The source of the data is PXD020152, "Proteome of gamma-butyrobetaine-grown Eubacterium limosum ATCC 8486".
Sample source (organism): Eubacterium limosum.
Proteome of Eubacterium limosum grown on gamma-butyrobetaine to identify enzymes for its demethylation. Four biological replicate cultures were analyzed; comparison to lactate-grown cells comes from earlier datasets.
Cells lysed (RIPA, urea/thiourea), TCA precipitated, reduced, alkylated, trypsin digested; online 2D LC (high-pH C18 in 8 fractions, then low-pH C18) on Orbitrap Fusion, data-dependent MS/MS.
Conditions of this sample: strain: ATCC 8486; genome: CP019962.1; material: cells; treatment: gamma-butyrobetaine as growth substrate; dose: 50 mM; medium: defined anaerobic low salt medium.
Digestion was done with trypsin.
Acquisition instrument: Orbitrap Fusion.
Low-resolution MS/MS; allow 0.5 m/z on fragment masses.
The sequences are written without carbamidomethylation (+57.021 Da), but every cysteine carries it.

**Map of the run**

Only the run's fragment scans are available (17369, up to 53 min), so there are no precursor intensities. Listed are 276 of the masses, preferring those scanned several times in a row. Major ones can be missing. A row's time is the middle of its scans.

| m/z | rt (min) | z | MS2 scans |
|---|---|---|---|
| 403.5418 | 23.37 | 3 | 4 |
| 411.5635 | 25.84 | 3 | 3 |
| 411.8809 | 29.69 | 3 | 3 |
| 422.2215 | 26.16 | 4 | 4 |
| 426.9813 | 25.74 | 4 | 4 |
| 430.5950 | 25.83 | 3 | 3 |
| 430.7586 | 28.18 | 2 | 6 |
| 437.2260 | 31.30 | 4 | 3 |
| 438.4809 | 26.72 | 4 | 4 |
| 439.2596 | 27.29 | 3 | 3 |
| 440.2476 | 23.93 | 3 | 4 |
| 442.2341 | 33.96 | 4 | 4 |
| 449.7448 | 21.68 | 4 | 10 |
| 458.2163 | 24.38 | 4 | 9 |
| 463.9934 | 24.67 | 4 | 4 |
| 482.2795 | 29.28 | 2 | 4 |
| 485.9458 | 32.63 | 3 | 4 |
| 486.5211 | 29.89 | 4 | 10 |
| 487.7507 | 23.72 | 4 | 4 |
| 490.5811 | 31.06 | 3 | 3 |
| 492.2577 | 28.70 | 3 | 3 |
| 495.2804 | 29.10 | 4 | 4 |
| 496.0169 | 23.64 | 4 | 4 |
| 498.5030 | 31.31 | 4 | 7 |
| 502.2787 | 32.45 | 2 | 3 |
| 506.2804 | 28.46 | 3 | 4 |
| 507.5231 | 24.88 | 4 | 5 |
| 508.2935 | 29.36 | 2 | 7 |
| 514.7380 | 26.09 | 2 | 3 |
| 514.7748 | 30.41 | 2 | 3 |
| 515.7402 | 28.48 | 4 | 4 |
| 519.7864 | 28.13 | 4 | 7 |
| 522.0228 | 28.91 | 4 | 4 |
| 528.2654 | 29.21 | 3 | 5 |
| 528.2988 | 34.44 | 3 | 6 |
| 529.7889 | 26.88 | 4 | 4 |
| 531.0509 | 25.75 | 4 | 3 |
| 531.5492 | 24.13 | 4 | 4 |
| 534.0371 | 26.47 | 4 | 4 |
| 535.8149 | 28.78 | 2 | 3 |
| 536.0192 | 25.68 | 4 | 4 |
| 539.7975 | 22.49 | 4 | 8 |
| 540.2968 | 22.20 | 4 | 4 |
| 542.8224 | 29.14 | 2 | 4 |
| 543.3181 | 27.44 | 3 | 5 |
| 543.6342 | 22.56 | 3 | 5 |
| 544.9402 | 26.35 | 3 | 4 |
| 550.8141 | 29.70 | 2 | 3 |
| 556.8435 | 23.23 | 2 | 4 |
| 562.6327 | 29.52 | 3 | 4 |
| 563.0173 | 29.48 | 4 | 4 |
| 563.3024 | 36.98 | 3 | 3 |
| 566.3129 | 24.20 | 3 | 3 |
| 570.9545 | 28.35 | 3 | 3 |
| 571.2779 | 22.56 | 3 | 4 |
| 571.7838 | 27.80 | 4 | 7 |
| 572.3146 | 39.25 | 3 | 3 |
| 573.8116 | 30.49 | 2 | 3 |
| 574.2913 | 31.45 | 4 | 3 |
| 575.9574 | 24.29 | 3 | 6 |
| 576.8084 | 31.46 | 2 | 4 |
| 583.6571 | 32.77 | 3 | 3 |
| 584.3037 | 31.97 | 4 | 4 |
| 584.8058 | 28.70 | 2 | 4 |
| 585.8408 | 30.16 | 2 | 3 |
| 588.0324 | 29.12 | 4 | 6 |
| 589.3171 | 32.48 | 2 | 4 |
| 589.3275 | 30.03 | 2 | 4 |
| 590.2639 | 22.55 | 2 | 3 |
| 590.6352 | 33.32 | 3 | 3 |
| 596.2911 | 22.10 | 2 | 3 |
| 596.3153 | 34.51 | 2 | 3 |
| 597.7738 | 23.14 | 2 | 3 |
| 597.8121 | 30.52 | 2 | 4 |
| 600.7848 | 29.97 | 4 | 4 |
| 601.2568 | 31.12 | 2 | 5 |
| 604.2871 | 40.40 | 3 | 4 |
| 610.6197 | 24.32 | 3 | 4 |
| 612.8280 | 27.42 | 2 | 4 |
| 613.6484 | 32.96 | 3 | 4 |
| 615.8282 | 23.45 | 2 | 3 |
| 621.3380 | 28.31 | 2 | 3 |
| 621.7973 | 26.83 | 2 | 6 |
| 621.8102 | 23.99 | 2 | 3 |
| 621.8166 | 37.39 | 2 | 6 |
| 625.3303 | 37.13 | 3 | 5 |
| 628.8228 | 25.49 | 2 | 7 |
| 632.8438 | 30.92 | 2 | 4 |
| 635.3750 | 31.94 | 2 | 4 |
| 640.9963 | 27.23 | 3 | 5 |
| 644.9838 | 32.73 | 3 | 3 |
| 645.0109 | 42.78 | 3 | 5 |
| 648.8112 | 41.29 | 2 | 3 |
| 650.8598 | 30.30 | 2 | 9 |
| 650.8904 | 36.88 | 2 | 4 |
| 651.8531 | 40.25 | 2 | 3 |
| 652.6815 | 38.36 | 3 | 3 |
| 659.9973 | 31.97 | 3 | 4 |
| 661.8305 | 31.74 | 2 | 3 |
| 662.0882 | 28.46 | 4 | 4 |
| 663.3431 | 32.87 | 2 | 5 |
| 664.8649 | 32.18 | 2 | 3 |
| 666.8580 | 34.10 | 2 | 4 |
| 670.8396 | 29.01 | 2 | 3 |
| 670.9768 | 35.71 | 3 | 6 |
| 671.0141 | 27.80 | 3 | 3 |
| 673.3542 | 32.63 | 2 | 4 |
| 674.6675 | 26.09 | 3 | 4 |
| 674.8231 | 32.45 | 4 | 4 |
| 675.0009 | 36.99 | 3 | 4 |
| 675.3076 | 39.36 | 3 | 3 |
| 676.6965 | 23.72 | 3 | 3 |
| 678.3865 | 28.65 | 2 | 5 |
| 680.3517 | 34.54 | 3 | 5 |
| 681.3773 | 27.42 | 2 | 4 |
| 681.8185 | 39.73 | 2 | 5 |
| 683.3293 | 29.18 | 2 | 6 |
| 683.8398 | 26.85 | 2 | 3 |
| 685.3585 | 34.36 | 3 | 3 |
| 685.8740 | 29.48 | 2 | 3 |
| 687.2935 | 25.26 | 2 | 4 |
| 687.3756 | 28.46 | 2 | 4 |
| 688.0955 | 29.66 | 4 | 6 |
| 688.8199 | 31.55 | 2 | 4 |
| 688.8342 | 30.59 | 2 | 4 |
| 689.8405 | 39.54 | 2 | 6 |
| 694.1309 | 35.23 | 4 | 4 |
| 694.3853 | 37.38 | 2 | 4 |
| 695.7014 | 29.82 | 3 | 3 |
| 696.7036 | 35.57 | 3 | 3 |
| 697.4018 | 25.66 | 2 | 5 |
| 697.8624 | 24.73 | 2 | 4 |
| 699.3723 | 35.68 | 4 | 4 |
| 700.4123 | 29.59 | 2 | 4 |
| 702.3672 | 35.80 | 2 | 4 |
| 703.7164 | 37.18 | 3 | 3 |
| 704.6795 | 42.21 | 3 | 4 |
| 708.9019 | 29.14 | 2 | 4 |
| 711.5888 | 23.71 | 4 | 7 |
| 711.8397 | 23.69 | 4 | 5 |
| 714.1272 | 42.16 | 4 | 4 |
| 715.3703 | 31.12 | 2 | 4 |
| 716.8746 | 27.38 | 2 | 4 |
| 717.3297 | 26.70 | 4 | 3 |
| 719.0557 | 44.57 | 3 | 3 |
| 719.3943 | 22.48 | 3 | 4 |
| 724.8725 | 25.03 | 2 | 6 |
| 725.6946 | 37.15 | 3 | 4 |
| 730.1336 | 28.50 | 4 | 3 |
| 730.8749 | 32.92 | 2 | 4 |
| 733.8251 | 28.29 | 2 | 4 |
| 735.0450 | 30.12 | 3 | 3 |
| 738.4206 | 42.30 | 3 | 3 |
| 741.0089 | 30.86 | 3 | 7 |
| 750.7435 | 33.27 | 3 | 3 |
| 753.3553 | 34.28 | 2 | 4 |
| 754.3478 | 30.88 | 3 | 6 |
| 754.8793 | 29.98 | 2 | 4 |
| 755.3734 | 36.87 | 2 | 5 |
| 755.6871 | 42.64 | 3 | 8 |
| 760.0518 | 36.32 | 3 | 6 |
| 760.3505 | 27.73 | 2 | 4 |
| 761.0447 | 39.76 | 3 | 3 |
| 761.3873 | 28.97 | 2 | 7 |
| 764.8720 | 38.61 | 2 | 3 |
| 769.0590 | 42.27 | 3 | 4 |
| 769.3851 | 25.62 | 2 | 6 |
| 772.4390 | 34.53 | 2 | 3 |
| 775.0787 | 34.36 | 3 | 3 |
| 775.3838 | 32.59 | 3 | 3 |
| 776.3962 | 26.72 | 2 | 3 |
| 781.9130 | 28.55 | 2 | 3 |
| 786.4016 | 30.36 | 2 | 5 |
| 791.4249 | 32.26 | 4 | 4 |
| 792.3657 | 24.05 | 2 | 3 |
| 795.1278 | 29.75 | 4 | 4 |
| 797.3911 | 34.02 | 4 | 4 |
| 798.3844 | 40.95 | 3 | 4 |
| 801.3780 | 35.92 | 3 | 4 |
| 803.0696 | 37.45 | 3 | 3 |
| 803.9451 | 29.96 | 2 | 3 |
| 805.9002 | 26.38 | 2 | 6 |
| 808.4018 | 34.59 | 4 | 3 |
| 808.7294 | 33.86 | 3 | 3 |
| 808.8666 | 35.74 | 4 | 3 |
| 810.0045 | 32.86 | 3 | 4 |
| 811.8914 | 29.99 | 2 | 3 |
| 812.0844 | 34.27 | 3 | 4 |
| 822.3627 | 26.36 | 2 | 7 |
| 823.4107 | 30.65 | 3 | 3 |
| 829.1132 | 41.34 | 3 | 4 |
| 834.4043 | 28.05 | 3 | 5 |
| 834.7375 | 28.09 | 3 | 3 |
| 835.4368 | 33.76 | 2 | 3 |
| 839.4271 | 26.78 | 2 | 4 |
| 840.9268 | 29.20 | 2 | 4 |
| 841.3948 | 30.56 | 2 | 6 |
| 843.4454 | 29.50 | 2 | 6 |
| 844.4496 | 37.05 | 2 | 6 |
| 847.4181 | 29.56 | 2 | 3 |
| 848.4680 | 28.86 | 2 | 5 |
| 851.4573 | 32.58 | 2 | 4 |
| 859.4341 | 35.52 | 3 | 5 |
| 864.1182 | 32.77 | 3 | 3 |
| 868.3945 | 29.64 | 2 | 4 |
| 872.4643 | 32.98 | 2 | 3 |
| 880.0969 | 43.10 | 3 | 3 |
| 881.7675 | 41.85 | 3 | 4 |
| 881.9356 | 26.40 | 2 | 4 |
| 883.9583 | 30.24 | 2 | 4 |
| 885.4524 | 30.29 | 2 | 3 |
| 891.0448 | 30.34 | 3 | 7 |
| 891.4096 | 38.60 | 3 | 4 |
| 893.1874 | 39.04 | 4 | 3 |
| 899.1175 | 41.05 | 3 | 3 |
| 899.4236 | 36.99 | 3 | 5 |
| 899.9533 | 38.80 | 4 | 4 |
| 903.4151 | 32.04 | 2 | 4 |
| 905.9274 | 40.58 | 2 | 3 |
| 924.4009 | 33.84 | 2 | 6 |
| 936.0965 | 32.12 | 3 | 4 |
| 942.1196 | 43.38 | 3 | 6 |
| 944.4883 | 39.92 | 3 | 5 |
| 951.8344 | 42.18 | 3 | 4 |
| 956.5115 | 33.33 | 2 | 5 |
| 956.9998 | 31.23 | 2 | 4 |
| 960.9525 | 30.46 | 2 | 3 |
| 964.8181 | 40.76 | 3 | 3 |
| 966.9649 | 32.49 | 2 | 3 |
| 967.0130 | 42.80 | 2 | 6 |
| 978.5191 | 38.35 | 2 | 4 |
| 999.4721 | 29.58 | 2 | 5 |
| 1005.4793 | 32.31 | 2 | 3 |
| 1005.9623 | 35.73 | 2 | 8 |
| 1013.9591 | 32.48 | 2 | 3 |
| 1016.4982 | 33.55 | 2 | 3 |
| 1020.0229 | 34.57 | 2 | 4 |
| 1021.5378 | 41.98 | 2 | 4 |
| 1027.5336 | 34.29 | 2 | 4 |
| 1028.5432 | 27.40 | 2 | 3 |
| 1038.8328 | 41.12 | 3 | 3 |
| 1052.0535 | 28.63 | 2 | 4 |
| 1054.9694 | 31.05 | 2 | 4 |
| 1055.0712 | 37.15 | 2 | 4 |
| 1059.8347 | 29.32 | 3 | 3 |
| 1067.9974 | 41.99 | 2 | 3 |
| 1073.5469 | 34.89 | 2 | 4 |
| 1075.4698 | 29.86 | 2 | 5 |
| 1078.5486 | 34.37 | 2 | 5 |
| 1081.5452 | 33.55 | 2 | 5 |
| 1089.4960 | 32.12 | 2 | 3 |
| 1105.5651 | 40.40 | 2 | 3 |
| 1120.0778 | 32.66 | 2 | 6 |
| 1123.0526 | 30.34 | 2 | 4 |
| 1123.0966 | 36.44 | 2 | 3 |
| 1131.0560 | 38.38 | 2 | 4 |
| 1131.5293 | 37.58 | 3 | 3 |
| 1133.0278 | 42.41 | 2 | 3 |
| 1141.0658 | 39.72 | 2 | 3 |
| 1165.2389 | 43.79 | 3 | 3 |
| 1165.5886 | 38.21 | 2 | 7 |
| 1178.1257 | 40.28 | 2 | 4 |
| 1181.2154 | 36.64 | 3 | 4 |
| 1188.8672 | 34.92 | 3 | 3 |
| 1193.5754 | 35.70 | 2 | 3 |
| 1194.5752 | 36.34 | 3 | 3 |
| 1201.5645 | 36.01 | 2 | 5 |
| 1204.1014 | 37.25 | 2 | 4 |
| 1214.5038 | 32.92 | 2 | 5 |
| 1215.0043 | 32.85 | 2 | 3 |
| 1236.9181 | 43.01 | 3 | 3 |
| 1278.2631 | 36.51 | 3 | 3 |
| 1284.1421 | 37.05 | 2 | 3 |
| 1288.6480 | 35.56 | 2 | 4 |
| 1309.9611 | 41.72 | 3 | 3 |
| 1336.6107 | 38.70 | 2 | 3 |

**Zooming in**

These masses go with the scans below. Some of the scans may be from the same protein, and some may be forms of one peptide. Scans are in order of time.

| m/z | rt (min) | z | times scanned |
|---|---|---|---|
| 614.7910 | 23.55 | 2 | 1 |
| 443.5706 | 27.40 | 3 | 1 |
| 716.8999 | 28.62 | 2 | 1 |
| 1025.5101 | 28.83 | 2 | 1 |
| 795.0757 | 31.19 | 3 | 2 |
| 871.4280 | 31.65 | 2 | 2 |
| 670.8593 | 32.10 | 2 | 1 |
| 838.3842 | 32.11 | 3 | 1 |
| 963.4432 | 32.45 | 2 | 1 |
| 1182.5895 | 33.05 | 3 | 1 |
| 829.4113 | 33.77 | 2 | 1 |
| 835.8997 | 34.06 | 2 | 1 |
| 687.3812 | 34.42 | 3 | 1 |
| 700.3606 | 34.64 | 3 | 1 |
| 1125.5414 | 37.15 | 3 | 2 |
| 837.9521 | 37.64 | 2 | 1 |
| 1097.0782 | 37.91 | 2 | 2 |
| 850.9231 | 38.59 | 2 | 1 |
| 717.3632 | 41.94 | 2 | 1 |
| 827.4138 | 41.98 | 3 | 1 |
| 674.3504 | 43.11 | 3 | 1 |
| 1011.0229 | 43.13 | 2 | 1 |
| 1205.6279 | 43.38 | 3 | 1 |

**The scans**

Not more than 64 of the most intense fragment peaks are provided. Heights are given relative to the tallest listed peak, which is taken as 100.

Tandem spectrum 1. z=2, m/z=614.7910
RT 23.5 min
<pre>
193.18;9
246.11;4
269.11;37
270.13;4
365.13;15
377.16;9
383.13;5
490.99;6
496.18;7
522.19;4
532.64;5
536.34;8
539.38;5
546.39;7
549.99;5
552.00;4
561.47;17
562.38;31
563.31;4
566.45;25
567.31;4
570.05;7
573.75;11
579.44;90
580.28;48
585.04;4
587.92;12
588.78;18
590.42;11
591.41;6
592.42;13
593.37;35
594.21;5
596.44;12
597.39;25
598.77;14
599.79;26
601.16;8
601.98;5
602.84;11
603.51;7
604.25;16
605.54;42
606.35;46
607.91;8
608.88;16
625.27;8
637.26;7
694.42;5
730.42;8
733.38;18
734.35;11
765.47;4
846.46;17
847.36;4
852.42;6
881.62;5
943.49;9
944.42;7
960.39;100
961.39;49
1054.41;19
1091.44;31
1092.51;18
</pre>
Leading candidate: HMNIENISDR
Certainty: 99%
Could also be: none
Protein: Pyruvate dehydrogenase (B2M23_13200, A0AAC9W4S4)
Fragment ions:
| m/z | ion |
|---|---|
| 269.11 | b2 |
| 365.13 | b3-18 |
| 377.16 | y3 |
| 383.13 | b3 |
| 496.18 | b4 |
| 546.39 | y9^2+ |
| 604.25 | y5 |
| 605.54 | precursor-18^2+ |
| 625.27 | b5 |
| 733.38 | y6 |
| 734.35 | y6 isotope |
| 846.46 | y7 |
| 847.36 | y7 isotope |
| 852.42 | b7 |
| 943.49 | y8-17 |
| 944.42 | y8-17 isotope |
| 960.39 | y8 |
| 961.39 | y8 isotope |
| 1054.41 | b9 |
| 1091.44 | y9 |
| 1092.51 | y9 isotope |

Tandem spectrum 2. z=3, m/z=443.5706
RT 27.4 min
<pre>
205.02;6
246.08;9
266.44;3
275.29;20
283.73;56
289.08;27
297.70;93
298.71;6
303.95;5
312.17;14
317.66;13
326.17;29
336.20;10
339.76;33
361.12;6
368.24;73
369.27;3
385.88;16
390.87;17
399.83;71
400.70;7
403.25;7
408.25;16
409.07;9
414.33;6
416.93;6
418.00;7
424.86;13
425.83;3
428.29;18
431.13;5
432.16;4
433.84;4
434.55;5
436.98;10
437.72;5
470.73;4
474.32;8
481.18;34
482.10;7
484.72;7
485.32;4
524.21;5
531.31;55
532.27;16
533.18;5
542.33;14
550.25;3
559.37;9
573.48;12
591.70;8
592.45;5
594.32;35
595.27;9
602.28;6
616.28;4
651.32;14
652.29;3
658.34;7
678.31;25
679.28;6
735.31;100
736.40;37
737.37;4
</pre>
Leading candidate: GHSQAIGFGLDVK
Certainty: 99%
Could also be: none
Protein: Pyruvate dehydrogenase (B2M23_13200, A0AAC9W4S4)
Fragment ions:
| m/z | ion |
|---|---|
| 246.08 | y2 |
| 297.70 | b6^2+ |
| 326.17 | b7^2+ |
| 339.76 | y6^2+ |
| 361.12 | y3 |
| 368.24 | y7^2+ |
| 390.87 | b8-18^2+ |
| 399.83 | b8^2+ |
| 424.86 | y8^2+ or y12^3+ |
| 428.29 | b9^2+ |
| 474.32 | y4 |
| 481.18 | b5 |
| 482.10 | b5 isotope |
| 484.72 | b10^2+ |
| 531.31 | y5 |
| 532.27 | y5 isotope |
| 542.33 | b11^2+ |
| 594.32 | b6 |
| 595.27 | b6 isotope |
| 651.32 | b7 |
| 652.29 | b7 isotope |
| 678.31 | y6 |
| 679.28 | y6 isotope |
| 735.31 | y7 |
| 736.40 | y7 isotope |

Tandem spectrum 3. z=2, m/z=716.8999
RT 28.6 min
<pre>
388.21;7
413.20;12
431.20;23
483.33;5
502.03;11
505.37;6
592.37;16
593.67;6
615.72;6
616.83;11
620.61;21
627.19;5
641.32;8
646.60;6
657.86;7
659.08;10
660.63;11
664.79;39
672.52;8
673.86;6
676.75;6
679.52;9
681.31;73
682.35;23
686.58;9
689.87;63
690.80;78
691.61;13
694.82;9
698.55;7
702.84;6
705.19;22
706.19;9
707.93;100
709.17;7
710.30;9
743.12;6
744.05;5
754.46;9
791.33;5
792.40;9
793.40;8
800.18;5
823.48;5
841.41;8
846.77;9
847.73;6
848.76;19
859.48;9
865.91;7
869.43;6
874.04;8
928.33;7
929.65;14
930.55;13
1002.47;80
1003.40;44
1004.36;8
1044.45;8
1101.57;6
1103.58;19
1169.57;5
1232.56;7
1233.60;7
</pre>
Leading candidate: ISETPLSLSSTAVK
Certainty: 99%
Could also be: none
Protein: Glutamyl-tRNA reductase (hemA, A0AAC9QUW7)
Fragment ions:
| m/z | ion |
|---|---|
| 413.20 | b4-18 |
| 431.20 | b4 |
| 502.03 | y10^2+ |
| 505.37 | y5 |
| 592.37 | y6 |
| 616.83 | y12^2+ |
| 641.32 | b6 |
| 660.63 | y13^2+ |
| 705.19 | y7 |
| 706.19 | y7 isotope |
| 707.93 | precursor-18^2+ |
| 710.30 | b7-18 |
| 792.40 | y8 |
| 823.48 | b8-18 |
| 841.41 | b8 |
| 928.33 | b9 |
| 1002.47 | y10 |
| 1003.40 | y10 isotope |
| 1103.58 | y11 |
| 1169.57 | b12-18 |
| 1232.56 | y12 |

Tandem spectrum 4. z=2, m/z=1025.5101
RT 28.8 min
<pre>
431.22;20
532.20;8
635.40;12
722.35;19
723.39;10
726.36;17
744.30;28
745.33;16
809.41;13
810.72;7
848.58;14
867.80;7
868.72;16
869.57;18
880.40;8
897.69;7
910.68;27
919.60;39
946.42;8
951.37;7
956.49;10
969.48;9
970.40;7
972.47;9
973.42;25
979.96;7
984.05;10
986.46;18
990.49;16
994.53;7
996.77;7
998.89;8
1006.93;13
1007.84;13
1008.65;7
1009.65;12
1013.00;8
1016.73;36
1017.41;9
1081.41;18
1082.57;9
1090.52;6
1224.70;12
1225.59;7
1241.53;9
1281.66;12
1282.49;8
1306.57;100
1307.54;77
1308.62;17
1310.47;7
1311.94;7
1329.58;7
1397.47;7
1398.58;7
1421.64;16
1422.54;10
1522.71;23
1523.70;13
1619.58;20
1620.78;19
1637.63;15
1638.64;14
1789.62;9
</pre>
Leading candidate: VLTVDTDPQGNTSSGFGINK
Certainty: 99%
Could also be: none
Protein: Sporulation initiation inhibitor protein Soj (B2M23_03135, A0AAC9QYL3)
Fragment ions:
| m/z | ion |
|---|---|
| 431.22 | y4 |
| 532.20 | y11-18^2+ |
| 635.40 | y6 |
| 722.35 | y7 |
| 723.39 | y7 isotope |
| 726.36 | b7-18 |
| 744.30 | b7 |
| 745.33 | b7 isotope |
| 809.41 | y8 |
| 919.60 | y18^2+ |
| 951.37 | b9-18 |
| 969.48 | b9 |
| 1016.73 | precursor-18^2+ |
| 1017.41 | precursor-17^2+ |
| 1081.41 | y11 |
| 1082.57 | y11 isotope |
| 1241.53 | b12 |
| 1306.57 | y13 |
| 1307.54 | y13 isotope |
| 1310.47 | b13-18 |
| 1397.47 | b14-18 |
| 1398.58 | b14-17 |
| 1421.64 | y14 |
| 1422.54 | y14 isotope |
| 1522.71 | y15 |
| 1523.70 | y15 isotope |
| 1637.63 | y16 |
| 1638.64 | y16 isotope |

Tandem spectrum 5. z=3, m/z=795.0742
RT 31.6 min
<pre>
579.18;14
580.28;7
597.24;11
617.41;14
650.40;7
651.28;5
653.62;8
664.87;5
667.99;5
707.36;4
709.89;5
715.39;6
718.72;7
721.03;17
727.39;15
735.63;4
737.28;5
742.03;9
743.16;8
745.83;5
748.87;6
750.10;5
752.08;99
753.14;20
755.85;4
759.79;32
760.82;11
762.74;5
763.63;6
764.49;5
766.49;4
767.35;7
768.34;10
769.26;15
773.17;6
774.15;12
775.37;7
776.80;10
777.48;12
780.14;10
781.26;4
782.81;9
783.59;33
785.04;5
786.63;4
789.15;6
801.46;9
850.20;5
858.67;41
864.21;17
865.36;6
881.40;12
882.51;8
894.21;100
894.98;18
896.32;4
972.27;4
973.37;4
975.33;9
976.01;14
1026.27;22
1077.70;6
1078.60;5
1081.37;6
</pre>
Leading candidate: GFQTYANVPATRPESFLTVER
Certainty: 99%
Could also be: none
Protein: Phage protein (B2M23_11360, A0AAC9W3P3)
Fragment ions:
| m/z | ion |
|---|---|
| 579.18 | b5-18 |
| 597.24 | b5 |
| 617.41 | y5 or y10^2+ |
| 727.39 | y19^3+ |
| 752.08 | y13^2+ |
| 801.46 | y14^2+ or b15-18^2+ |
| 858.67 | y15^2+ |
| 881.40 | b8 |
| 882.51 | b8 isotope |
| 894.21 | y16^2+ |
| 1026.27 | y18^2+ |
| 1077.70 | y9 |
| 1078.60 | y9 isotope |

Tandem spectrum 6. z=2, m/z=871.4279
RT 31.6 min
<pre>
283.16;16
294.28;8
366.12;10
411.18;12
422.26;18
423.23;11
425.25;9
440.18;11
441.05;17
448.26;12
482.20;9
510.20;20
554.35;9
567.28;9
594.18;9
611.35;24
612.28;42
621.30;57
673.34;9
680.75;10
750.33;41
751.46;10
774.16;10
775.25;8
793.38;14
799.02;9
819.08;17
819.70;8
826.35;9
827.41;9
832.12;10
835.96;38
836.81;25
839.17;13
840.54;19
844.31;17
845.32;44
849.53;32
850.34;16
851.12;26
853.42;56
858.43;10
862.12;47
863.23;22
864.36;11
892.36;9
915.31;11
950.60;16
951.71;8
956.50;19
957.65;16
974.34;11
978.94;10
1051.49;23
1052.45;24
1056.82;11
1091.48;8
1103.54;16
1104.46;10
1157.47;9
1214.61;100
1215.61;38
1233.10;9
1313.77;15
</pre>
Leading candidate: EGNQVYTTVEPVMFK
Certainty: 99%
Could also be: none
Protein: Homoserine dehydrogenase (B2M23_13935, A0AAC9W3X8)
Fragment ions:
| m/z | ion |
|---|---|
| 283.16 | b3-18 |
| 294.28 | y2 |
| 411.18 | b4-18 |
| 425.25 | y3 |
| 510.20 | b5-18 |
| 621.30 | y5 |
| 673.34 | b6-18 |
| 750.33 | y6 |
| 751.46 | y6 isotope |
| 849.53 | y7 |
| 850.34 | y7 isotope |
| 862.12 | precursor-18^2+ |
| 950.60 | y8 |
| 951.71 | y8 isotope |
| 974.34 | b9-18 |
| 1051.49 | y9 |
| 1103.54 | b10-18 |
| 1214.61 | y10 |
| 1215.61 | y10 isotope |
| 1313.77 | y11 |

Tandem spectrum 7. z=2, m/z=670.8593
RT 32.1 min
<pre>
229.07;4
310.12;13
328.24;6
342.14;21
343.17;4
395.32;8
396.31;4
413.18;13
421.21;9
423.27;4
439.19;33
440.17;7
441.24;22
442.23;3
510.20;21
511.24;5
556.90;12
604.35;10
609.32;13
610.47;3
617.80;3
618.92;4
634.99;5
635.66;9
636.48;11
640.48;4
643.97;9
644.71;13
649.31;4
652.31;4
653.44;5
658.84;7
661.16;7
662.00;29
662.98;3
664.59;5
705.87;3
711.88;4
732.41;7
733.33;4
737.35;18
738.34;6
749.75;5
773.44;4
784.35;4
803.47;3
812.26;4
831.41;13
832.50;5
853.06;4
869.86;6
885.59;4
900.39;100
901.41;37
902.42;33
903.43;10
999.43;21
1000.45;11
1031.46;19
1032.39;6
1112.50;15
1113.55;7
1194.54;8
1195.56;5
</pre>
Leading candidate: LDLVYQVAEYK
Certainty: 99%
Could also be: none
Protein: Chorismate mutase (B2M23_00305, A0AAC9QQX5)
Fragment ions:
| m/z | ion |
|---|---|
| 229.07 | b2 |
| 310.12 | y2 |
| 342.14 | b3 |
| 413.18 | a4 |
| 421.21 | y3-18 |
| 423.27 | b4-18 |
| 439.19 | y3 |
| 440.17 | y3 isotope |
| 441.24 | b4 |
| 442.23 | b4 isotope |
| 510.20 | y4 |
| 511.24 | y4 isotope |
| 556.90 | y9^2+ |
| 604.35 | b5 |
| 609.32 | y5 |
| 610.47 | y5 isotope |
| 662.00 | precursor-18^2+ |
| 732.41 | b6 |
| 733.33 | b6 isotope |
| 737.35 | y6 |
| 738.34 | y6 isotope |
| 803.47 | a7 |
| 831.41 | b7 |
| 832.50 | b7 isotope |
| 900.39 | y7 |
| 901.41 | y7 isotope |
| 999.43 | y8 |
| 1000.45 | y8 isotope |
| 1031.46 | b9 |
| 1032.39 | b9 isotope |
| 1112.50 | y9 |
| 1113.55 | y9 isotope |
| 1194.54 | b10 |
| 1195.56 | b10 isotope |

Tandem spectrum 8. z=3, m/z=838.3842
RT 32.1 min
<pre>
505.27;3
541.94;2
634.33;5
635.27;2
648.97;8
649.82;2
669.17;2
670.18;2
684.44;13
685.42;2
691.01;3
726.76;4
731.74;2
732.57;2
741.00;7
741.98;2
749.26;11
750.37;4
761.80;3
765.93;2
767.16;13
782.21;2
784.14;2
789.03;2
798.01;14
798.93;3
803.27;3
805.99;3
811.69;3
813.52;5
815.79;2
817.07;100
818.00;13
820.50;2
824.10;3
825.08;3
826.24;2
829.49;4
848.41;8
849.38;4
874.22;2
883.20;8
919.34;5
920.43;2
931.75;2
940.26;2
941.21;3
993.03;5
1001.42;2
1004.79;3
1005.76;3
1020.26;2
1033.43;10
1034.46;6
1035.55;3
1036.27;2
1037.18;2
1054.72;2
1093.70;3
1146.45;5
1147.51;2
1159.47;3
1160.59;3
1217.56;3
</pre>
Leading candidate: VDIDSHDTFEHALNAVDEVCAR
Certainty: 99%
Could also be: none
Protein: Homoserine dehydrogenase (B2M23_13935, A0AAC9W3X8)
Fragment ions:
| m/z | ion |
|---|---|
| 505.27 | y4 |
| 634.33 | y5 |
| 635.27 | y5 isotope |
| 648.97 | b11^2+ |
| 684.44 | b12^2+ |
| 741.00 | b13^2+ |
| 749.26 | y6 |
| 750.37 | y6 isotope |
| 767.16 | y20^3+ |
| 798.01 | b14^2+ |
| 848.41 | y7 |
| 849.38 | y7 isotope |
| 919.34 | y8 |
| 920.43 | y8 isotope |
| 1033.43 | y9 |
| 1034.46 | y9 isotope |
| 1146.45 | y10 |
| 1147.51 | y10 isotope |
| 1159.47 | b10 |
| 1160.59 | b10 isotope |
| 1217.56 | y11 |

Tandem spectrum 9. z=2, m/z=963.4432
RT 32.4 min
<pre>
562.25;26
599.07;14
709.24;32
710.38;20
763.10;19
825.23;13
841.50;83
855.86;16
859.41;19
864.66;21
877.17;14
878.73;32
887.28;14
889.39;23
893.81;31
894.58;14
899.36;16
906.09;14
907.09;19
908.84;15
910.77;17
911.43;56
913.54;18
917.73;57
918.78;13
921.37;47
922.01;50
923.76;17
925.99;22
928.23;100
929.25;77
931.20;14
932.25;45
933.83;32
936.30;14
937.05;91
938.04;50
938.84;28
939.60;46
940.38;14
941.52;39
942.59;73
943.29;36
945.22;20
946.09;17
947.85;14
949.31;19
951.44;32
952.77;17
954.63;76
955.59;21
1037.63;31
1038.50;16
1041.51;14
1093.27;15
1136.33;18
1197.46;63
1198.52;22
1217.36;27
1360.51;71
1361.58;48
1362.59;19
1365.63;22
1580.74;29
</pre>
Leading candidate: MITGYYCTNIFSEQAK
Certainty: 99%
Could also be: none
Protein: Glyoxalase/bleomycin resistance/dioxygenase family protein (B2M23_14760, A0AAC9QVW5)
Fragment ions:
| m/z | ion |
|---|---|
| 562.25 | y5 |
| 709.24 | y6 |
| 841.50 | y14^2+ |
| 889.39 | b7 |
| 936.30 | y8 |
| 954.63 | precursor-18^2+ |
| 1037.63 | y9 |
| 1038.50 | y9 isotope |
| 1197.46 | y10 |
| 1198.52 | y10 isotope |
| 1217.36 | b10 |
| 1360.51 | y11 |
| 1361.58 | y11 isotope |
| 1580.74 | y13 or b13 |

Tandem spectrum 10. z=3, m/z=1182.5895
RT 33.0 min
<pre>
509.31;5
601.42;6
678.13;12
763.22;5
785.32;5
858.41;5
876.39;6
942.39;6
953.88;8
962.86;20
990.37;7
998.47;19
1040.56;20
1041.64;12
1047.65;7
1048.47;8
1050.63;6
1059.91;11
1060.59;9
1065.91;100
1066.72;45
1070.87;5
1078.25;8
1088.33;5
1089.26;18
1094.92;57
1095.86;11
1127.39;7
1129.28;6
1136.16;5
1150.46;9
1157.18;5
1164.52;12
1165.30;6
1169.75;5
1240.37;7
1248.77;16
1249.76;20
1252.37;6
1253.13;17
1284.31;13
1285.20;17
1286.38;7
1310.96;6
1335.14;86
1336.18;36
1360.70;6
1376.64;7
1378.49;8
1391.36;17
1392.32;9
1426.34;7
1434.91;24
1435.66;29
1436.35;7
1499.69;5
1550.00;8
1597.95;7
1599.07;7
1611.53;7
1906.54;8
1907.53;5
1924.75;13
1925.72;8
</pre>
Leading candidate: DFSPTQSITAQDIQENEATISNIPINDQKPTK selected as M+2
Certainty: 80%
Could also be: none
Protein: UPF0182 protein B2M23_04895 (B2M23_04895, A0AAC9W2D0), if the peptide is right
Fragment ions:
| m/z | ion |
|---|---|
| 601.42 | y5 |
| 678.13 | y12^2+ |
| 763.22 | b7 |
| 858.41 | b8-18 |
| 876.39 | b8 |
| 1040.56 | y9 |
| 1041.64 | y9 isotope |
| 1048.47 | b10 |
| 1065.91 | y29^3+ |
| 1070.87 | y19^2+ |
| 1094.92 | y30^3+ |
| 1127.39 | y20^2+ |
| 1248.77 | y22^2+ |
| 1249.76 | y11-18 |
| 1284.31 | y23^2+ |
| 1335.14 | y24^2+ |
| 1376.64 | a13 |
| 1391.36 | y25^2+ |
| 1434.91 | y26^2+ |
| 1597.95 | y29^2+ |

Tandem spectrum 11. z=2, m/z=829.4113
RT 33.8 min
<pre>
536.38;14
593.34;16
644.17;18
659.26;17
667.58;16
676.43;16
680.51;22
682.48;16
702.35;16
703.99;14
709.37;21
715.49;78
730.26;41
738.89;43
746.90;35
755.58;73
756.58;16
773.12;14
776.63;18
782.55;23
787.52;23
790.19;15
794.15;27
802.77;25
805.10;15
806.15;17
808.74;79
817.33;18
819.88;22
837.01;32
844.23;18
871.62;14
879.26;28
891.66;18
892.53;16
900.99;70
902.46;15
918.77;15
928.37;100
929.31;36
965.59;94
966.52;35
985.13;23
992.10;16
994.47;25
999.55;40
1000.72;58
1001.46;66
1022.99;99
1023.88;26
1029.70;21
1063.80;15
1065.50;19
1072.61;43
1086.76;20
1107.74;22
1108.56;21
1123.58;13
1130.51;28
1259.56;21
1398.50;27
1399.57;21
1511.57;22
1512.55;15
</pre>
Leading candidate: AVDIEMAGDYGYIIK
Certainty: 99%
Could also be: none
Protein: Homoserine dehydrogenase (B2M23_13935, A0AAC9W3X8)
Fragment ions:
| m/z | ion |
|---|---|
| 536.38 | y4 |
| 593.34 | y5 |
| 659.26 | b6 |
| 730.26 | b7 |
| 871.62 | y7 |
| 902.46 | b9 |
| 928.37 | y8 |
| 929.31 | y8 isotope |
| 999.55 | y9 |
| 1065.50 | b10 |
| 1130.51 | y10 |
| 1259.56 | y11 |
| 1398.50 | b13 |
| 1399.57 | b13 isotope |
| 1511.57 | b14 |
| 1512.55 | b14 isotope |

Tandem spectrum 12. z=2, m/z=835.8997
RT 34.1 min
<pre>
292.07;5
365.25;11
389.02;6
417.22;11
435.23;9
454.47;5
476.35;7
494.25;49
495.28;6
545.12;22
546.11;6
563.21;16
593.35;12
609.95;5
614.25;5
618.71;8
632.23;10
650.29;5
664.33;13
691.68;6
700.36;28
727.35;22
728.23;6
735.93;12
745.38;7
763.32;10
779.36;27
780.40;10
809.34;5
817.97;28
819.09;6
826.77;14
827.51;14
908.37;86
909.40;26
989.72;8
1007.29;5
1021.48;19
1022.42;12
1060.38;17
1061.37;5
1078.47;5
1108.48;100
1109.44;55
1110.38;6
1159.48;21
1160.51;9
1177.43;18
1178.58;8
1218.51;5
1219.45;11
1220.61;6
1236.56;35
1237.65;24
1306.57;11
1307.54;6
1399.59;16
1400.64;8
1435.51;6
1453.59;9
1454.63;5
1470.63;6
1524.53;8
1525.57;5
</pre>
Leading candidate: EAAYQSIEDAVEFAK
Certainty: 99%
Could also be: none
Protein: Pyruvate dehydrogenase (B2M23_13200, A0AAC9W4S4)
Fragment ions:
| m/z | ion |
|---|---|
| 365.25 | y3 |
| 417.22 | b4-18 |
| 435.23 | b4 |
| 476.35 | y4-18 |
| 494.25 | y4 |
| 495.28 | y4 isotope |
| 545.12 | b5-18 |
| 563.21 | b5 |
| 593.35 | y5 |
| 609.95 | y11-18^2+ |
| 618.71 | y11^2+ |
| 632.23 | b6-18 |
| 650.29 | b6 |
| 664.33 | y6 |
| 700.36 | y12^2+ |
| 735.93 | y13^2+ |
| 745.38 | b7-18 |
| 763.32 | b7 |
| 779.36 | y7 |
| 780.40 | y7 isotope |
| 826.77 | precursor-18^2+ |
| 908.37 | y8 |
| 909.40 | y8 isotope |
| 1007.29 | b9 |
| 1021.48 | y9 |
| 1022.42 | y9 isotope |
| 1060.38 | b10-18 |
| 1078.47 | b10 |
| 1108.48 | y10 |
| 1109.44 | y10 isotope |
| 1159.48 | b11-18 |
| 1177.43 | b11 |
| 1178.58 | b11 isotope |
| 1218.51 | y11-18 |
| 1219.45 | y11-17 |
| 1220.61 | y11-17 isotope |
| 1236.56 | y11 |
| 1237.65 | y11 isotope |
| 1306.57 | b12 |
| 1307.54 | b12 isotope |
| 1399.59 | y12 |
| 1400.64 | y12 isotope |
| 1435.51 | b13-18 |
| 1453.59 | b13 |
| 1454.63 | b13 isotope |
| 1470.63 | y13 |
| 1524.53 | b14 |
| 1525.57 | b14 isotope |

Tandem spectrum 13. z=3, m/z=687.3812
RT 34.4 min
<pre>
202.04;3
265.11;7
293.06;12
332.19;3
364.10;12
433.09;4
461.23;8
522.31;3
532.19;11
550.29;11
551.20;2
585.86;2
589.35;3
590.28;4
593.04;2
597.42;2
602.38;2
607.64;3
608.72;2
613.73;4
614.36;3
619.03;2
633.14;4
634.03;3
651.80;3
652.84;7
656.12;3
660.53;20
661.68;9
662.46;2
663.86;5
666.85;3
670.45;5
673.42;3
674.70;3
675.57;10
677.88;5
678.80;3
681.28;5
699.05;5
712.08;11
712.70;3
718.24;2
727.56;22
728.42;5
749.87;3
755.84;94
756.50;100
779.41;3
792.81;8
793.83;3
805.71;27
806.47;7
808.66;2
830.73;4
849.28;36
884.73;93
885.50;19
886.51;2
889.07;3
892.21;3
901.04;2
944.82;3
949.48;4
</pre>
Leading candidate: YEASVGGGIPIIGSLKEELK
Certainty: 99%
Could also be: none
Protein: Homoserine dehydrogenase (B2M23_13935, A0AAC9W3X8)
Fragment ions:
| m/z | ion |
|---|---|
| 265.11 | a2 |
| 293.06 | b2 |
| 364.10 | b3 |
| 433.09 | b4-18 |
| 532.19 | b5-18 |
| 550.29 | b5 |
| 551.20 | b5 isotope |
| 670.45 | y12^2+ |
| 727.56 | y14^2+ |
| 755.84 | y15^2+ |
| 805.71 | y16^2+ |
| 849.28 | y17^2+ |
| 884.73 | y18^2+ |
| 901.04 | b18^2+ |

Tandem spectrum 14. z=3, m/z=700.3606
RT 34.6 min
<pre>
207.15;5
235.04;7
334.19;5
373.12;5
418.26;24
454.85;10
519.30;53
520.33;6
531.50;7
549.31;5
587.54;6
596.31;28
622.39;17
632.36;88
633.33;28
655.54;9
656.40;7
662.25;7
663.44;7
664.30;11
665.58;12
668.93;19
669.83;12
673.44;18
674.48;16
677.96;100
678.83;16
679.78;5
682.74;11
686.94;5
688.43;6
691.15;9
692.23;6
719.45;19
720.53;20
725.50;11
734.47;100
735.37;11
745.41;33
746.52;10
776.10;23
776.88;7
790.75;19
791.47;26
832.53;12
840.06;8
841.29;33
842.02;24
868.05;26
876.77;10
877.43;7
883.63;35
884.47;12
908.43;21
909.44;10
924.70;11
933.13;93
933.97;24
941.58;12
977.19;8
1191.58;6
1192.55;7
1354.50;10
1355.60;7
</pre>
Leading candidate: SFVSQIRDEEYIITAEAK
Certainty: 50%
Could also be: SFVSQIRDEEYILTAEAK, 50%
Mass alone cannot separate the I and L versions.
Protein: Peptide ABC transporter permease (B2M23_01790, A0AAC9QRK2)
Fragment ions (first sequence):
| m/z | ion |
|---|---|
| 207.15 | a2 |
| 235.04 | b2 |
| 334.19 | b3 |
| 418.26 | y4 |
| 454.85 | y8^2+ |
| 519.30 | y5 |
| 520.33 | y5 isotope |
| 549.31 | b5 |
| 596.31 | b10^2+ |
| 622.39 | y16^3+ |
| 632.36 | y6 |
| 633.33 | y6 isotope |
| 662.25 | b6 |
| 668.93 | b11-18^2+ |
| 677.96 | b11^2+ |
| 719.45 | y12^2+ |
| 725.50 | b12-18^2+ |
| 734.47 | b12^2+ |
| 745.41 | y7 |
| 746.52 | y7 isotope |
| 776.10 | y13^2+ |
| 790.75 | b13^2+ |
| 832.53 | b14-18^2+ |
| 840.06 | y14^2+ |
| 841.29 | b14^2+ |
| 868.05 | b15-18^2+ |
| 876.77 | b15^2+ |
| 883.63 | y15^2+ |
| 908.43 | y8 |
| 909.44 | y8 isotope |
| 933.13 | y16^2+ |
| 941.58 | b16^2+ |
| 977.19 | b17^2+ |
| 1191.58 | b10 |
| 1354.50 | b11 |
| 1355.60 | b11 isotope |

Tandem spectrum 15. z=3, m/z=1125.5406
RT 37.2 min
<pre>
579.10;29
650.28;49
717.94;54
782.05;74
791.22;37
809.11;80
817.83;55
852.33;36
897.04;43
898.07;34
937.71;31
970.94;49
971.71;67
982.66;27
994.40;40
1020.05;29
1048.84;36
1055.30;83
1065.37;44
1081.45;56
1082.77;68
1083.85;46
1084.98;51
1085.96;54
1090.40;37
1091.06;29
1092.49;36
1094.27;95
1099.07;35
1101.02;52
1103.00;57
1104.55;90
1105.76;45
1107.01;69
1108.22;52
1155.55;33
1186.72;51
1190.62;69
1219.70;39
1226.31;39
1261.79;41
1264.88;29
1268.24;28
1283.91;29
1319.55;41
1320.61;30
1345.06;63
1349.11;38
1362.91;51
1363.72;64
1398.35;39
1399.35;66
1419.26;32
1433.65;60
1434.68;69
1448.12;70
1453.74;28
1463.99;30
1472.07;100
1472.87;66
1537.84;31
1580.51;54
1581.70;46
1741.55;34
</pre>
Leading candidate: Q[Deamidated]ARPEDLPSIAALEAACFPAAEAADSAAFEQR
Certainty: 65%
Could also be: none
Protein: GNAT family N-acetyltransferase (PTZ04_06295, A0ABT5ULR0), if the peptide is right
Fragment ions:
| m/z | ion |
|---|---|
| 579.10 | y4 |
| 650.28 | y5 |
| 817.83 | b16^2+ |
| 971.71 | b18^2+ |
| 994.40 | y9 |
| 1020.05 | b19^2+ |
| 1055.30 | b20^2+ |
| 1065.37 | y10 |
| 1091.06 | b21^2+ |
| 1155.55 | b22^2+ |
| 1190.62 | y23^2+ |
| 1283.91 | b25^2+ |
| 1362.91 | b27^2+ |
| 1363.72 | b13 |
| 1433.65 | y14 |
| 1463.99 | b29-17^2+ |
| 1472.07 | b29^2+ |
| 1580.51 | y15 |
| 1581.70 | y15 isotope |

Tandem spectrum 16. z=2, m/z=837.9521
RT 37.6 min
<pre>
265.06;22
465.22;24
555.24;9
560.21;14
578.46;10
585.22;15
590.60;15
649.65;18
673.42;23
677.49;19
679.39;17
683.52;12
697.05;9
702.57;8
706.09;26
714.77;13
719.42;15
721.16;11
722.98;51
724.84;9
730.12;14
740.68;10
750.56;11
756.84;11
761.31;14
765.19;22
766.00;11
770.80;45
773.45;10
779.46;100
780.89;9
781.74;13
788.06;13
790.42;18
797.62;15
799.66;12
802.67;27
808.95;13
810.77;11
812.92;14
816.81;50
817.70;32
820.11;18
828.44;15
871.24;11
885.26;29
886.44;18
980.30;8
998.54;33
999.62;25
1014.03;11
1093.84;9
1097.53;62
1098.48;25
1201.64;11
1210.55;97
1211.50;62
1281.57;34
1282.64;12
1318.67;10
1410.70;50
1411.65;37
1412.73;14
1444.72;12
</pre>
Leading candidate: LKDIDGNEIVIAEFV
Certainty: 99%
Could also be: none
Protein: Glyoxalase/bleomycin resistance/dioxygenase family protein (B2M23_14760, A0AAC9QVW5)
Fragment ions:
| m/z | ion |
|---|---|
| 265.06 | y2 |
| 465.22 | y4 |
| 560.21 | y5-18 |
| 578.46 | y5 |
| 585.22 | b5 |
| 677.49 | y6 |
| 779.46 | b14^2+ |
| 790.42 | y7 |
| 885.26 | b8 |
| 886.44 | b8 isotope |
| 998.54 | b9 |
| 999.62 | b9 isotope |
| 1097.53 | b10 |
| 1098.48 | b10 isotope |
| 1210.55 | b11 |
| 1211.50 | b11 isotope |
| 1281.57 | b12 |
| 1282.64 | b12 isotope |
| 1318.67 | y12 |
| 1410.70 | b13 |
| 1411.65 | b13 isotope |

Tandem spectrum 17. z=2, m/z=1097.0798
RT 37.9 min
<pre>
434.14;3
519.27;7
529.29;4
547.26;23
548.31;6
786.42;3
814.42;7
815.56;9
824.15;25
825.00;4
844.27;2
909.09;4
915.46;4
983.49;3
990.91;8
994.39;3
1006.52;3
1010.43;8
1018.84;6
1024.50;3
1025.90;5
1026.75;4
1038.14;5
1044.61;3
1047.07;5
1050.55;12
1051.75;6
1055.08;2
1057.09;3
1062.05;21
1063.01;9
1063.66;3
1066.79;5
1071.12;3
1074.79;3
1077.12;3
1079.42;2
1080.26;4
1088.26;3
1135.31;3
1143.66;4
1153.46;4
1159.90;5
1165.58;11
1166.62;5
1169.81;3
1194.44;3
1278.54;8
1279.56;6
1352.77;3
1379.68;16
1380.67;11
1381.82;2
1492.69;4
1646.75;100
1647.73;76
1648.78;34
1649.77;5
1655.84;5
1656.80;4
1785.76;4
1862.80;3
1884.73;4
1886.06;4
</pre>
Leading candidate: AAAYGIPGLTIDGNDIIEVYK
Certainty: 99%
Could also be: none
Protein: Pyruvate dehydrogenase (B2M23_13200, A0AAC9W4S4)
Fragment ions:
| m/z | ion |
|---|---|
| 434.14 | b5 |
| 519.27 | a6 |
| 529.29 | b6-18 |
| 547.26 | b6 |
| 548.31 | b6 isotope |
| 786.42 | a9 |
| 814.42 | b9 |
| 824.15 | y15^2+ |
| 909.09 | y17^2+ |
| 915.46 | b10 |
| 990.91 | y18^2+ |
| 1050.55 | y9 |
| 1051.75 | y9 isotope |
| 1062.05 | y20^2+ |
| 1143.66 | b12 |
| 1165.58 | y10 |
| 1166.62 | y10 isotope |
| 1278.54 | y11 |
| 1279.56 | y11 isotope |
| 1379.68 | y12 |
| 1380.67 | y12 isotope |
| 1492.69 | y13 |
| 1646.75 | y15 |
| 1647.73 | y15 isotope |
| 1655.84 | b17 |
| 1656.80 | b17 isotope |

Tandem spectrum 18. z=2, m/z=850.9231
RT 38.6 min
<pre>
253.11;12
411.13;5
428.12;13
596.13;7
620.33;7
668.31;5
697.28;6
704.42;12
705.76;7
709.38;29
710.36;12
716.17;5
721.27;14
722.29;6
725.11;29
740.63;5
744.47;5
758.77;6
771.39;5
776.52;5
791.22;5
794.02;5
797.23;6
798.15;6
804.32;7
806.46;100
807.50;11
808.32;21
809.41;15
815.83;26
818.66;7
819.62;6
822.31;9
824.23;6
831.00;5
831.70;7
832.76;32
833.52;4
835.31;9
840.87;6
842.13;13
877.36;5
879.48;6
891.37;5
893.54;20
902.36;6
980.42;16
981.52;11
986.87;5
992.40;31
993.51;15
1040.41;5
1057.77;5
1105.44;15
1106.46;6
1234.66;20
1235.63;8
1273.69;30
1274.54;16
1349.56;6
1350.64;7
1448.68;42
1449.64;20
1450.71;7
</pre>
Leading candidate: NSPEPPVTAVLEDVYA
Certainty: 99%
Could also be: none
Protein: Pyruvate dehydrogenase (B2M23_13200, A0AAC9W4S4)
Fragment ions:
| m/z | ion |
|---|---|
| 253.11 | y2 |
| 411.13 | b4-17 |
| 428.12 | b4 |
| 596.13 | y5 |
| 704.42 | b7-17 |
| 709.38 | y6 |
| 710.36 | y6 isotope |
| 721.27 | b7 |
| 722.29 | b7 isotope |
| 804.32 | b8-18 |
| 808.32 | y7 |
| 822.31 | b8 |
| 842.13 | precursor-18^2+ |
| 879.48 | y8 |
| 893.54 | b9 |
| 980.42 | y9 |
| 981.52 | y9 isotope |
| 992.40 | b10 |
| 993.51 | b10 isotope |
| 1105.44 | b11 |
| 1106.46 | b11 isotope |
| 1234.66 | b12 |
| 1235.63 | b12 isotope |
| 1273.69 | y12 |
| 1274.54 | y12 isotope |
| 1349.56 | b13 |
| 1448.68 | b14 |
| 1449.64 | b14 isotope |

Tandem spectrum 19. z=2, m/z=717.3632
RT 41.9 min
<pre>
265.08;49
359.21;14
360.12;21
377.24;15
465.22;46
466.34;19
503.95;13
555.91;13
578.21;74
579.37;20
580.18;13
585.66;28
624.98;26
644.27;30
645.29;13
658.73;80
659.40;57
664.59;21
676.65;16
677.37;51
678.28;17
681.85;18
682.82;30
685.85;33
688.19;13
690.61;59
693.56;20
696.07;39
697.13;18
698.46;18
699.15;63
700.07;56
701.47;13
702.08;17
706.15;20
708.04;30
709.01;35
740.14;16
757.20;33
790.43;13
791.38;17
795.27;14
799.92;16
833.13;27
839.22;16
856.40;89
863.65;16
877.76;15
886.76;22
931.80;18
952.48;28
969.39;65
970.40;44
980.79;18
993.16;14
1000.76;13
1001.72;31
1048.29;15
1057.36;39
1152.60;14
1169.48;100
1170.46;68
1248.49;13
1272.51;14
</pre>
Compared with scan 16, this peptide measures about 241.18 Da lighter. Shared peaks include that scan's y2, y4, y5, y6 and y7. Shifted by that mass: that scan's b8 to 644.27 (b6 here), b9 to 757.20 (b7 here), b10 to 856.40 (b8 here), b11 to 969.39 (b9 here), b13 to 1169.48 (b11 here).
Leading candidate: DIDGNEIVIAEFV
Certainty: 90%
Could also be: none
Protein: Glyoxalase/bleomycin resistance/dioxygenase family protein (B2M23_14760, A0AAC9QVW5)
Fragment ions:
| m/z | ion |
|---|---|
| 265.08 | y2 |
| 465.22 | y4 |
| 466.34 | y4 isotope |
| 578.21 | y5 |
| 579.37 | y5 isotope |
| 644.27 | b6 |
| 645.29 | b6 isotope |
| 677.37 | y6 |
| 678.28 | y6 isotope |
| 757.20 | b7 |
| 790.43 | y7 |
| 839.22 | b8-17 |
| 856.40 | b8 |
| 952.48 | b9-17 |
| 969.39 | b9 |
| 970.40 | b9 isotope |
| 1152.60 | b11-17 |
| 1169.48 | b11 |
| 1170.46 | b11 isotope |

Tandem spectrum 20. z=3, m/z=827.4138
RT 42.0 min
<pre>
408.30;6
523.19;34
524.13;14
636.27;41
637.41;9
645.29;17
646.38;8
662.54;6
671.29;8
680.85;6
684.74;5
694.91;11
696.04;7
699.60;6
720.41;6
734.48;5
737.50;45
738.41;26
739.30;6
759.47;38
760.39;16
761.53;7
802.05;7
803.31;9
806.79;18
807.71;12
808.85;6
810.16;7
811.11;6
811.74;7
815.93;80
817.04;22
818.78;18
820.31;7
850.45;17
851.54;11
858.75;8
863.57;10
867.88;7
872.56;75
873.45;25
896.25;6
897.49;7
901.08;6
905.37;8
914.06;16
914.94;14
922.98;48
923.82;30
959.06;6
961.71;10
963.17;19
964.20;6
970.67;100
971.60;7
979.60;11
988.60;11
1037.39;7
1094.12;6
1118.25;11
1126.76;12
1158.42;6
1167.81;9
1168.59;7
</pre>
Leading candidate: DIEEAISEMDRVELLTIDNFK
Certainty: 99%
Could also be: none
Protein: Glutamyl-tRNA reductase (hemA, A0AAC9QUW7)
Fragment ions:
| m/z | ion |
|---|---|
| 408.30 | y3 |
| 523.19 | y4 |
| 524.13 | y4 isotope |
| 636.27 | y5 |
| 637.41 | y5 isotope |
| 645.29 | b11^2+ |
| 671.29 | b6 |
| 694.91 | b12^2+ |
| 737.50 | y6 |
| 738.41 | y6 isotope |
| 759.47 | b13^2+ |
| 806.79 | b14-18^2+ |
| 815.93 | b14^2+ |
| 850.45 | y7 |
| 851.54 | y7 isotope |
| 863.57 | b15-18^2+ |
| 872.56 | b15^2+ |
| 905.37 | y15^2+ |
| 914.06 | b16-18^2+ |
| 922.98 | b16^2+ |
| 970.67 | b17-18^2+ |
| 979.60 | b17^2+ |
| 988.60 | y17-18^2+ |
| 1094.12 | b19^2+ |
| 1126.76 | y19^2+ |
| 1167.81 | b20^2+ |

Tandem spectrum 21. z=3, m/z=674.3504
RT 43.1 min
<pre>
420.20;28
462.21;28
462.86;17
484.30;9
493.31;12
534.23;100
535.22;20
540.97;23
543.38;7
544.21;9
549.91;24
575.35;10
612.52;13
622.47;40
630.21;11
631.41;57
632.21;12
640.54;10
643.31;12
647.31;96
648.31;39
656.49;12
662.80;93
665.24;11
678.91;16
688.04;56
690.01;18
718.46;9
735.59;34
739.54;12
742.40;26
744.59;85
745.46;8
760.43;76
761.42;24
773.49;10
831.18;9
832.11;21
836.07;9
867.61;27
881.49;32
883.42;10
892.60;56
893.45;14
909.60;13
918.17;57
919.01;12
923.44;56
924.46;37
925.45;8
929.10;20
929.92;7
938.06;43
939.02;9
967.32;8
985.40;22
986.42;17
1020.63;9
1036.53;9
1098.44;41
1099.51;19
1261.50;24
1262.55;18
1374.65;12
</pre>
Leading candidate: DATANAVVGDALYIINCIK
Certainty: 99%
Could also be: none
Protein: Homoserine dehydrogenase (B2M23_13935, A0AAC9W3X8)
Fragment ions:
| m/z | ion |
|---|---|
| 420.20 | y3 |
| 462.21 | y7^2+ |
| 484.30 | b11-18^2+ |
| 493.31 | b11^2+ |
| 534.23 | y4 |
| 535.22 | y4 isotope |
| 540.97 | b12-18^2+ |
| 544.21 | b6 |
| 549.91 | b12^2+ |
| 622.47 | b13-18^2+ |
| 631.41 | b13^2+ |
| 640.54 | y11^2+ |
| 643.31 | b7 |
| 647.31 | y5 |
| 648.31 | y5 isotope |
| 678.91 | b14-18^2+ |
| 688.04 | b14^2+ |
| 690.01 | y12^2+ |
| 735.59 | b15-18^2+ |
| 739.54 | y13^2+ |
| 742.40 | b8 or y6-18 |
| 744.59 | b15^2+ |
| 760.43 | y6 |
| 761.42 | y6 isotope |
| 832.11 | y15^2+ |
| 867.61 | y16^2+ |
| 881.49 | b17^2+ |
| 918.17 | y17^2+ |
| 923.44 | y7 |
| 924.46 | y7 isotope |
| 929.10 | b18-18^2+ |
| 938.06 | b18^2+ |
| 985.40 | b11 |
| 986.42 | b11 isotope |
| 1036.53 | y8 |
| 1098.44 | b12 |
| 1099.51 | b12 isotope |
| 1261.50 | b13 |
| 1262.55 | b13 isotope |
| 1374.65 | b14 |

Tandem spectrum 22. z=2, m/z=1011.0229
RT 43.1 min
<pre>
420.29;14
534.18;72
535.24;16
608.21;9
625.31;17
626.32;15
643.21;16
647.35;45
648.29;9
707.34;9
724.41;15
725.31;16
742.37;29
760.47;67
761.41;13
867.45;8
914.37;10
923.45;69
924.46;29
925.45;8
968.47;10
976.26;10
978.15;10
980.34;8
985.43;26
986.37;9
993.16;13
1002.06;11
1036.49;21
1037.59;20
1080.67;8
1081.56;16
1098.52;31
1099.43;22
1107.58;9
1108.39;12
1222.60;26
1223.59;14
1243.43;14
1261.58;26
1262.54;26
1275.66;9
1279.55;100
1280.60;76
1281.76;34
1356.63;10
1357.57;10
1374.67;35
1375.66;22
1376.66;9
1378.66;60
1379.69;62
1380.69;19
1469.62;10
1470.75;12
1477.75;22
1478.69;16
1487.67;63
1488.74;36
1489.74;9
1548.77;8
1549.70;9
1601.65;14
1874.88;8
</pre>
The same neutral mass as scan 21, in a different charge state and at about the same time. Shared peaks include scan 21's b14, y3, y4, y5, y6, y7, y8 and y16^2+.
Leading candidate: DATANAVVGDALYIINCIK
Certainty: 99%
Could also be: none
Protein: Homoserine dehydrogenase (B2M23_13935, A0AAC9W3X8)
Fragment ions:
| m/z | ion |
|---|---|
| 420.29 | y3 |
| 534.18 | y4 |
| 535.24 | y4 isotope |
| 625.31 | b7-18 |
| 643.21 | b7 |
| 647.35 | y5 |
| 648.29 | y5 isotope |
| 724.41 | b8-18 |
| 725.31 | b8-17 |
| 742.37 | b8 |
| 760.47 | y6 |
| 761.41 | y6 isotope |
| 867.45 | y16^2+ |
| 914.37 | b10 |
| 923.45 | y7 |
| 924.46 | y7 isotope |
| 968.47 | b11-17 |
| 985.43 | b11 |
| 986.37 | b11 isotope |
| 1002.06 | precursor-18^2+ |
| 1036.49 | y8 |
| 1081.56 | b12-17 |
| 1098.52 | b12 |
| 1099.43 | b12 isotope |
| 1107.58 | y9 |
| 1222.60 | y10 |
| 1223.59 | y10 isotope |
| 1261.58 | b13 |
| 1262.54 | b13 isotope |
| 1279.55 | y11 |
| 1280.60 | y11 isotope |
| 1356.63 | b14-18 |
| 1374.67 | b14 |
| 1375.66 | b14 isotope |
| 1378.66 | y12 |
| 1379.69 | y12 isotope |
| 1469.62 | b15-18 |
| 1470.75 | b15-17 |
| 1477.75 | y13 |
| 1478.69 | y13 isotope |
| 1487.67 | b15 |
| 1488.74 | b15 isotope |
| 1548.77 | y14 |
| 1549.70 | y14 isotope |
| 1601.65 | b16 |
| 1874.88 | b18 |

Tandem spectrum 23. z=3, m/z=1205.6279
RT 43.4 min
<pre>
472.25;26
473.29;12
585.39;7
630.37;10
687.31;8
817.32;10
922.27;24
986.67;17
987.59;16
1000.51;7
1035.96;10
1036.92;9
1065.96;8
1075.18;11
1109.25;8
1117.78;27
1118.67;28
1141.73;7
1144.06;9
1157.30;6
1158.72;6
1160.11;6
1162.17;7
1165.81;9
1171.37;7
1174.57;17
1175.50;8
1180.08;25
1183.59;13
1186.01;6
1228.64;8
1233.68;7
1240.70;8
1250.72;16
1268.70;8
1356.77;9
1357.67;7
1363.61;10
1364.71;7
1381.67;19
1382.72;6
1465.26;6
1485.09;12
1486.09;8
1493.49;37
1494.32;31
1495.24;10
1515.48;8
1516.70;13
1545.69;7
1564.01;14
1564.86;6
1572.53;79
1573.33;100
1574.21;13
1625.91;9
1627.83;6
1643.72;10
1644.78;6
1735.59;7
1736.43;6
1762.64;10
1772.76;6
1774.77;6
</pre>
Leading candidate: GNLMTIPIEDAIIYVEPIYIQASAGENNLPEVK
Certainty: 90%
Could also be: none
Protein: UPF0182 protein B2M23_04895 (B2M23_04895, A0AAC9W2D0)
Fragment ions:
| m/z | ion |
|---|---|
| 472.25 | y4 |
| 585.39 | y5 |
| 630.37 | b6 |
| 922.27 | y17^2+ |
| 986.67 | y18^2+ |
| 1035.96 | y19^2+ |
| 1117.78 | y20^2+ |
| 1174.57 | y21^2+ |
| 1228.64 | y12 |
| 1240.70 | a12 |
| 1250.72 | b12-18 |
| 1268.70 | b12 |
| 1356.77 | y13 |
| 1357.67 | y13 isotope |
| 1363.61 | b13-18 |
| 1381.67 | b13 |
| 1382.72 | b13 isotope |
| 1493.49 | y27^2+ |
| 1516.70 | a14 |
| 1572.53 | b29^2+ |
| 1625.91 | b15-18 |
| 1643.72 | b15 |
| 1644.78 | b15 isotope |
| 1772.76 | b16 |

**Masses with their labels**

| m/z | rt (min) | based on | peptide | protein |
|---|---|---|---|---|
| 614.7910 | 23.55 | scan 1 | HMNIENISDR | Pyruvate dehydrogenase (A0AAC9W4S4) |
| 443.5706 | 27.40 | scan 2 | GHSQAIGFGLDVK | Pyruvate dehydrogenase (A0AAC9W4S4) |
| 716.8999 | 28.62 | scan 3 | ISETPLSLSSTAVK | hemA |
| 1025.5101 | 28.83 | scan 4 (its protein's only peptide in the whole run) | VLTVDTDPQGNTSSGFGINK | Sporulation initiation inhibitor protein Soj (A0AAC9QYL3) (rests on one peptide) |
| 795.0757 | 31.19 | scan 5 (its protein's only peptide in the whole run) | GFQTYANVPATRPESFLTVER | Phage protein (A0AAC9W3P3) (rests on one peptide) |
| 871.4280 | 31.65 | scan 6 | EGNQVYTTVEPVMFK | Homoserine dehydrogenase (A0AAC9W3X8) |
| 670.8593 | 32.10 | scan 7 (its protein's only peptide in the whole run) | LDLVYQVAEYK | Chorismate mutase (A0AAC9QQX5) (rests on one peptide) |
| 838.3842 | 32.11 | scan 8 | VDIDSHDTFEHALNAVDEVCAR | Homoserine dehydrogenase (A0AAC9W3X8) |
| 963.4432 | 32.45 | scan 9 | MITGYYCTNIFSEQAK | Glyoxalase/bleomycin resistance/dioxygenase family protein (A0AAC9QVW5) |
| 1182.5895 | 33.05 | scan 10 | DFSPTQSITAQDIQENEATISNIPINDQKPTK selected as M+2 (uncertain) | UPF0182 protein B2M23_04895 (A0AAC9W2D0), if the peptide is right |
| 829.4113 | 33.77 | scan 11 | AVDIEMAGDYGYIIK | Homoserine dehydrogenase (A0AAC9W3X8) |
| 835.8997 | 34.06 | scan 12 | EAAYQSIEDAVEFAK | Pyruvate dehydrogenase (A0AAC9W4S4) |
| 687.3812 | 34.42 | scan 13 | YEASVGGGIPIIGSLKEELK | Homoserine dehydrogenase (A0AAC9W3X8) |
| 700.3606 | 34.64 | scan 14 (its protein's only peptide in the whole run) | SFVSQIRDEEYIITAEAK (I or L uncertain) | Peptide ABC transporter permease (A0AAC9QRK2) (rests on one peptide) |
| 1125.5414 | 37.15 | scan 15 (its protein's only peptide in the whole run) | Q[Deamidated]ARPEDLPSIAALEAACFPAAEAADSAAFEQR (uncertain) | GNAT family N-acetyltransferase (A0ABT5ULR0), if the peptide is right (rests on one peptide) |
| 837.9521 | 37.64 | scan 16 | LKDIDGNEIVIAEFV | Glyoxalase/bleomycin resistance/dioxygenase family protein (A0AAC9QVW5) |
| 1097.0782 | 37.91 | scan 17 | AAAYGIPGLTIDGNDIIEVYK | Pyruvate dehydrogenase (A0AAC9W4S4) |
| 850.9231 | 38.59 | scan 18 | NSPEPPVTAVLEDVYA | Pyruvate dehydrogenase (A0AAC9W4S4) |
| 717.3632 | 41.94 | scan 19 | DIDGNEIVIAEFV | Glyoxalase/bleomycin resistance/dioxygenase family protein (A0AAC9QVW5) |
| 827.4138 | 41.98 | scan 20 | DIEEAISEMDRVELLTIDNFK | hemA |
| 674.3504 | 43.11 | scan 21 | DATANAVVGDALYIINCIK | Homoserine dehydrogenase (A0AAC9W3X8) |
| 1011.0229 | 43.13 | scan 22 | DATANAVVGDALYIINCIK | Homoserine dehydrogenase (A0AAC9W3X8) |
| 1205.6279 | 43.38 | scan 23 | GNLMTIPIEDAIIYVEPIYIQASAGENNLPEVK | UPF0182 protein B2M23_04895 (A0AAC9W2D0) |

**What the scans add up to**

- Scans 1, 2, 12, 17 and 18: 5 peptides of Pyruvate dehydrogenase (B2M23_13200, A0AAC9W4S4). These scans cover residues 67-79, 185-215 and 289-319 of its 319 residues.
- Scans 3 and 20: 2 peptides of Glutamyl-tRNA reductase (hemA, A0AAC9QUW7). These scans cover residues 155-168 and 277-297 of its 418 residues.
- Scans 6, 8, 11, 13, 21 and 22: 5 peptides of Homoserine dehydrogenase (B2M23_13935, A0AAC9W3X8). These scans cover residues 125-144, 230-244, 253-267, 302-320 and 350-371 of its 414 residues.
- Scans 9, 16 and 19: 3 peptides of Glyoxalase/bleomycin resistance/dioxygenase family protein (B2M23_14760, A0AAC9QVW5). These scans cover residues 1-16 and 106-120 of its 120 residues.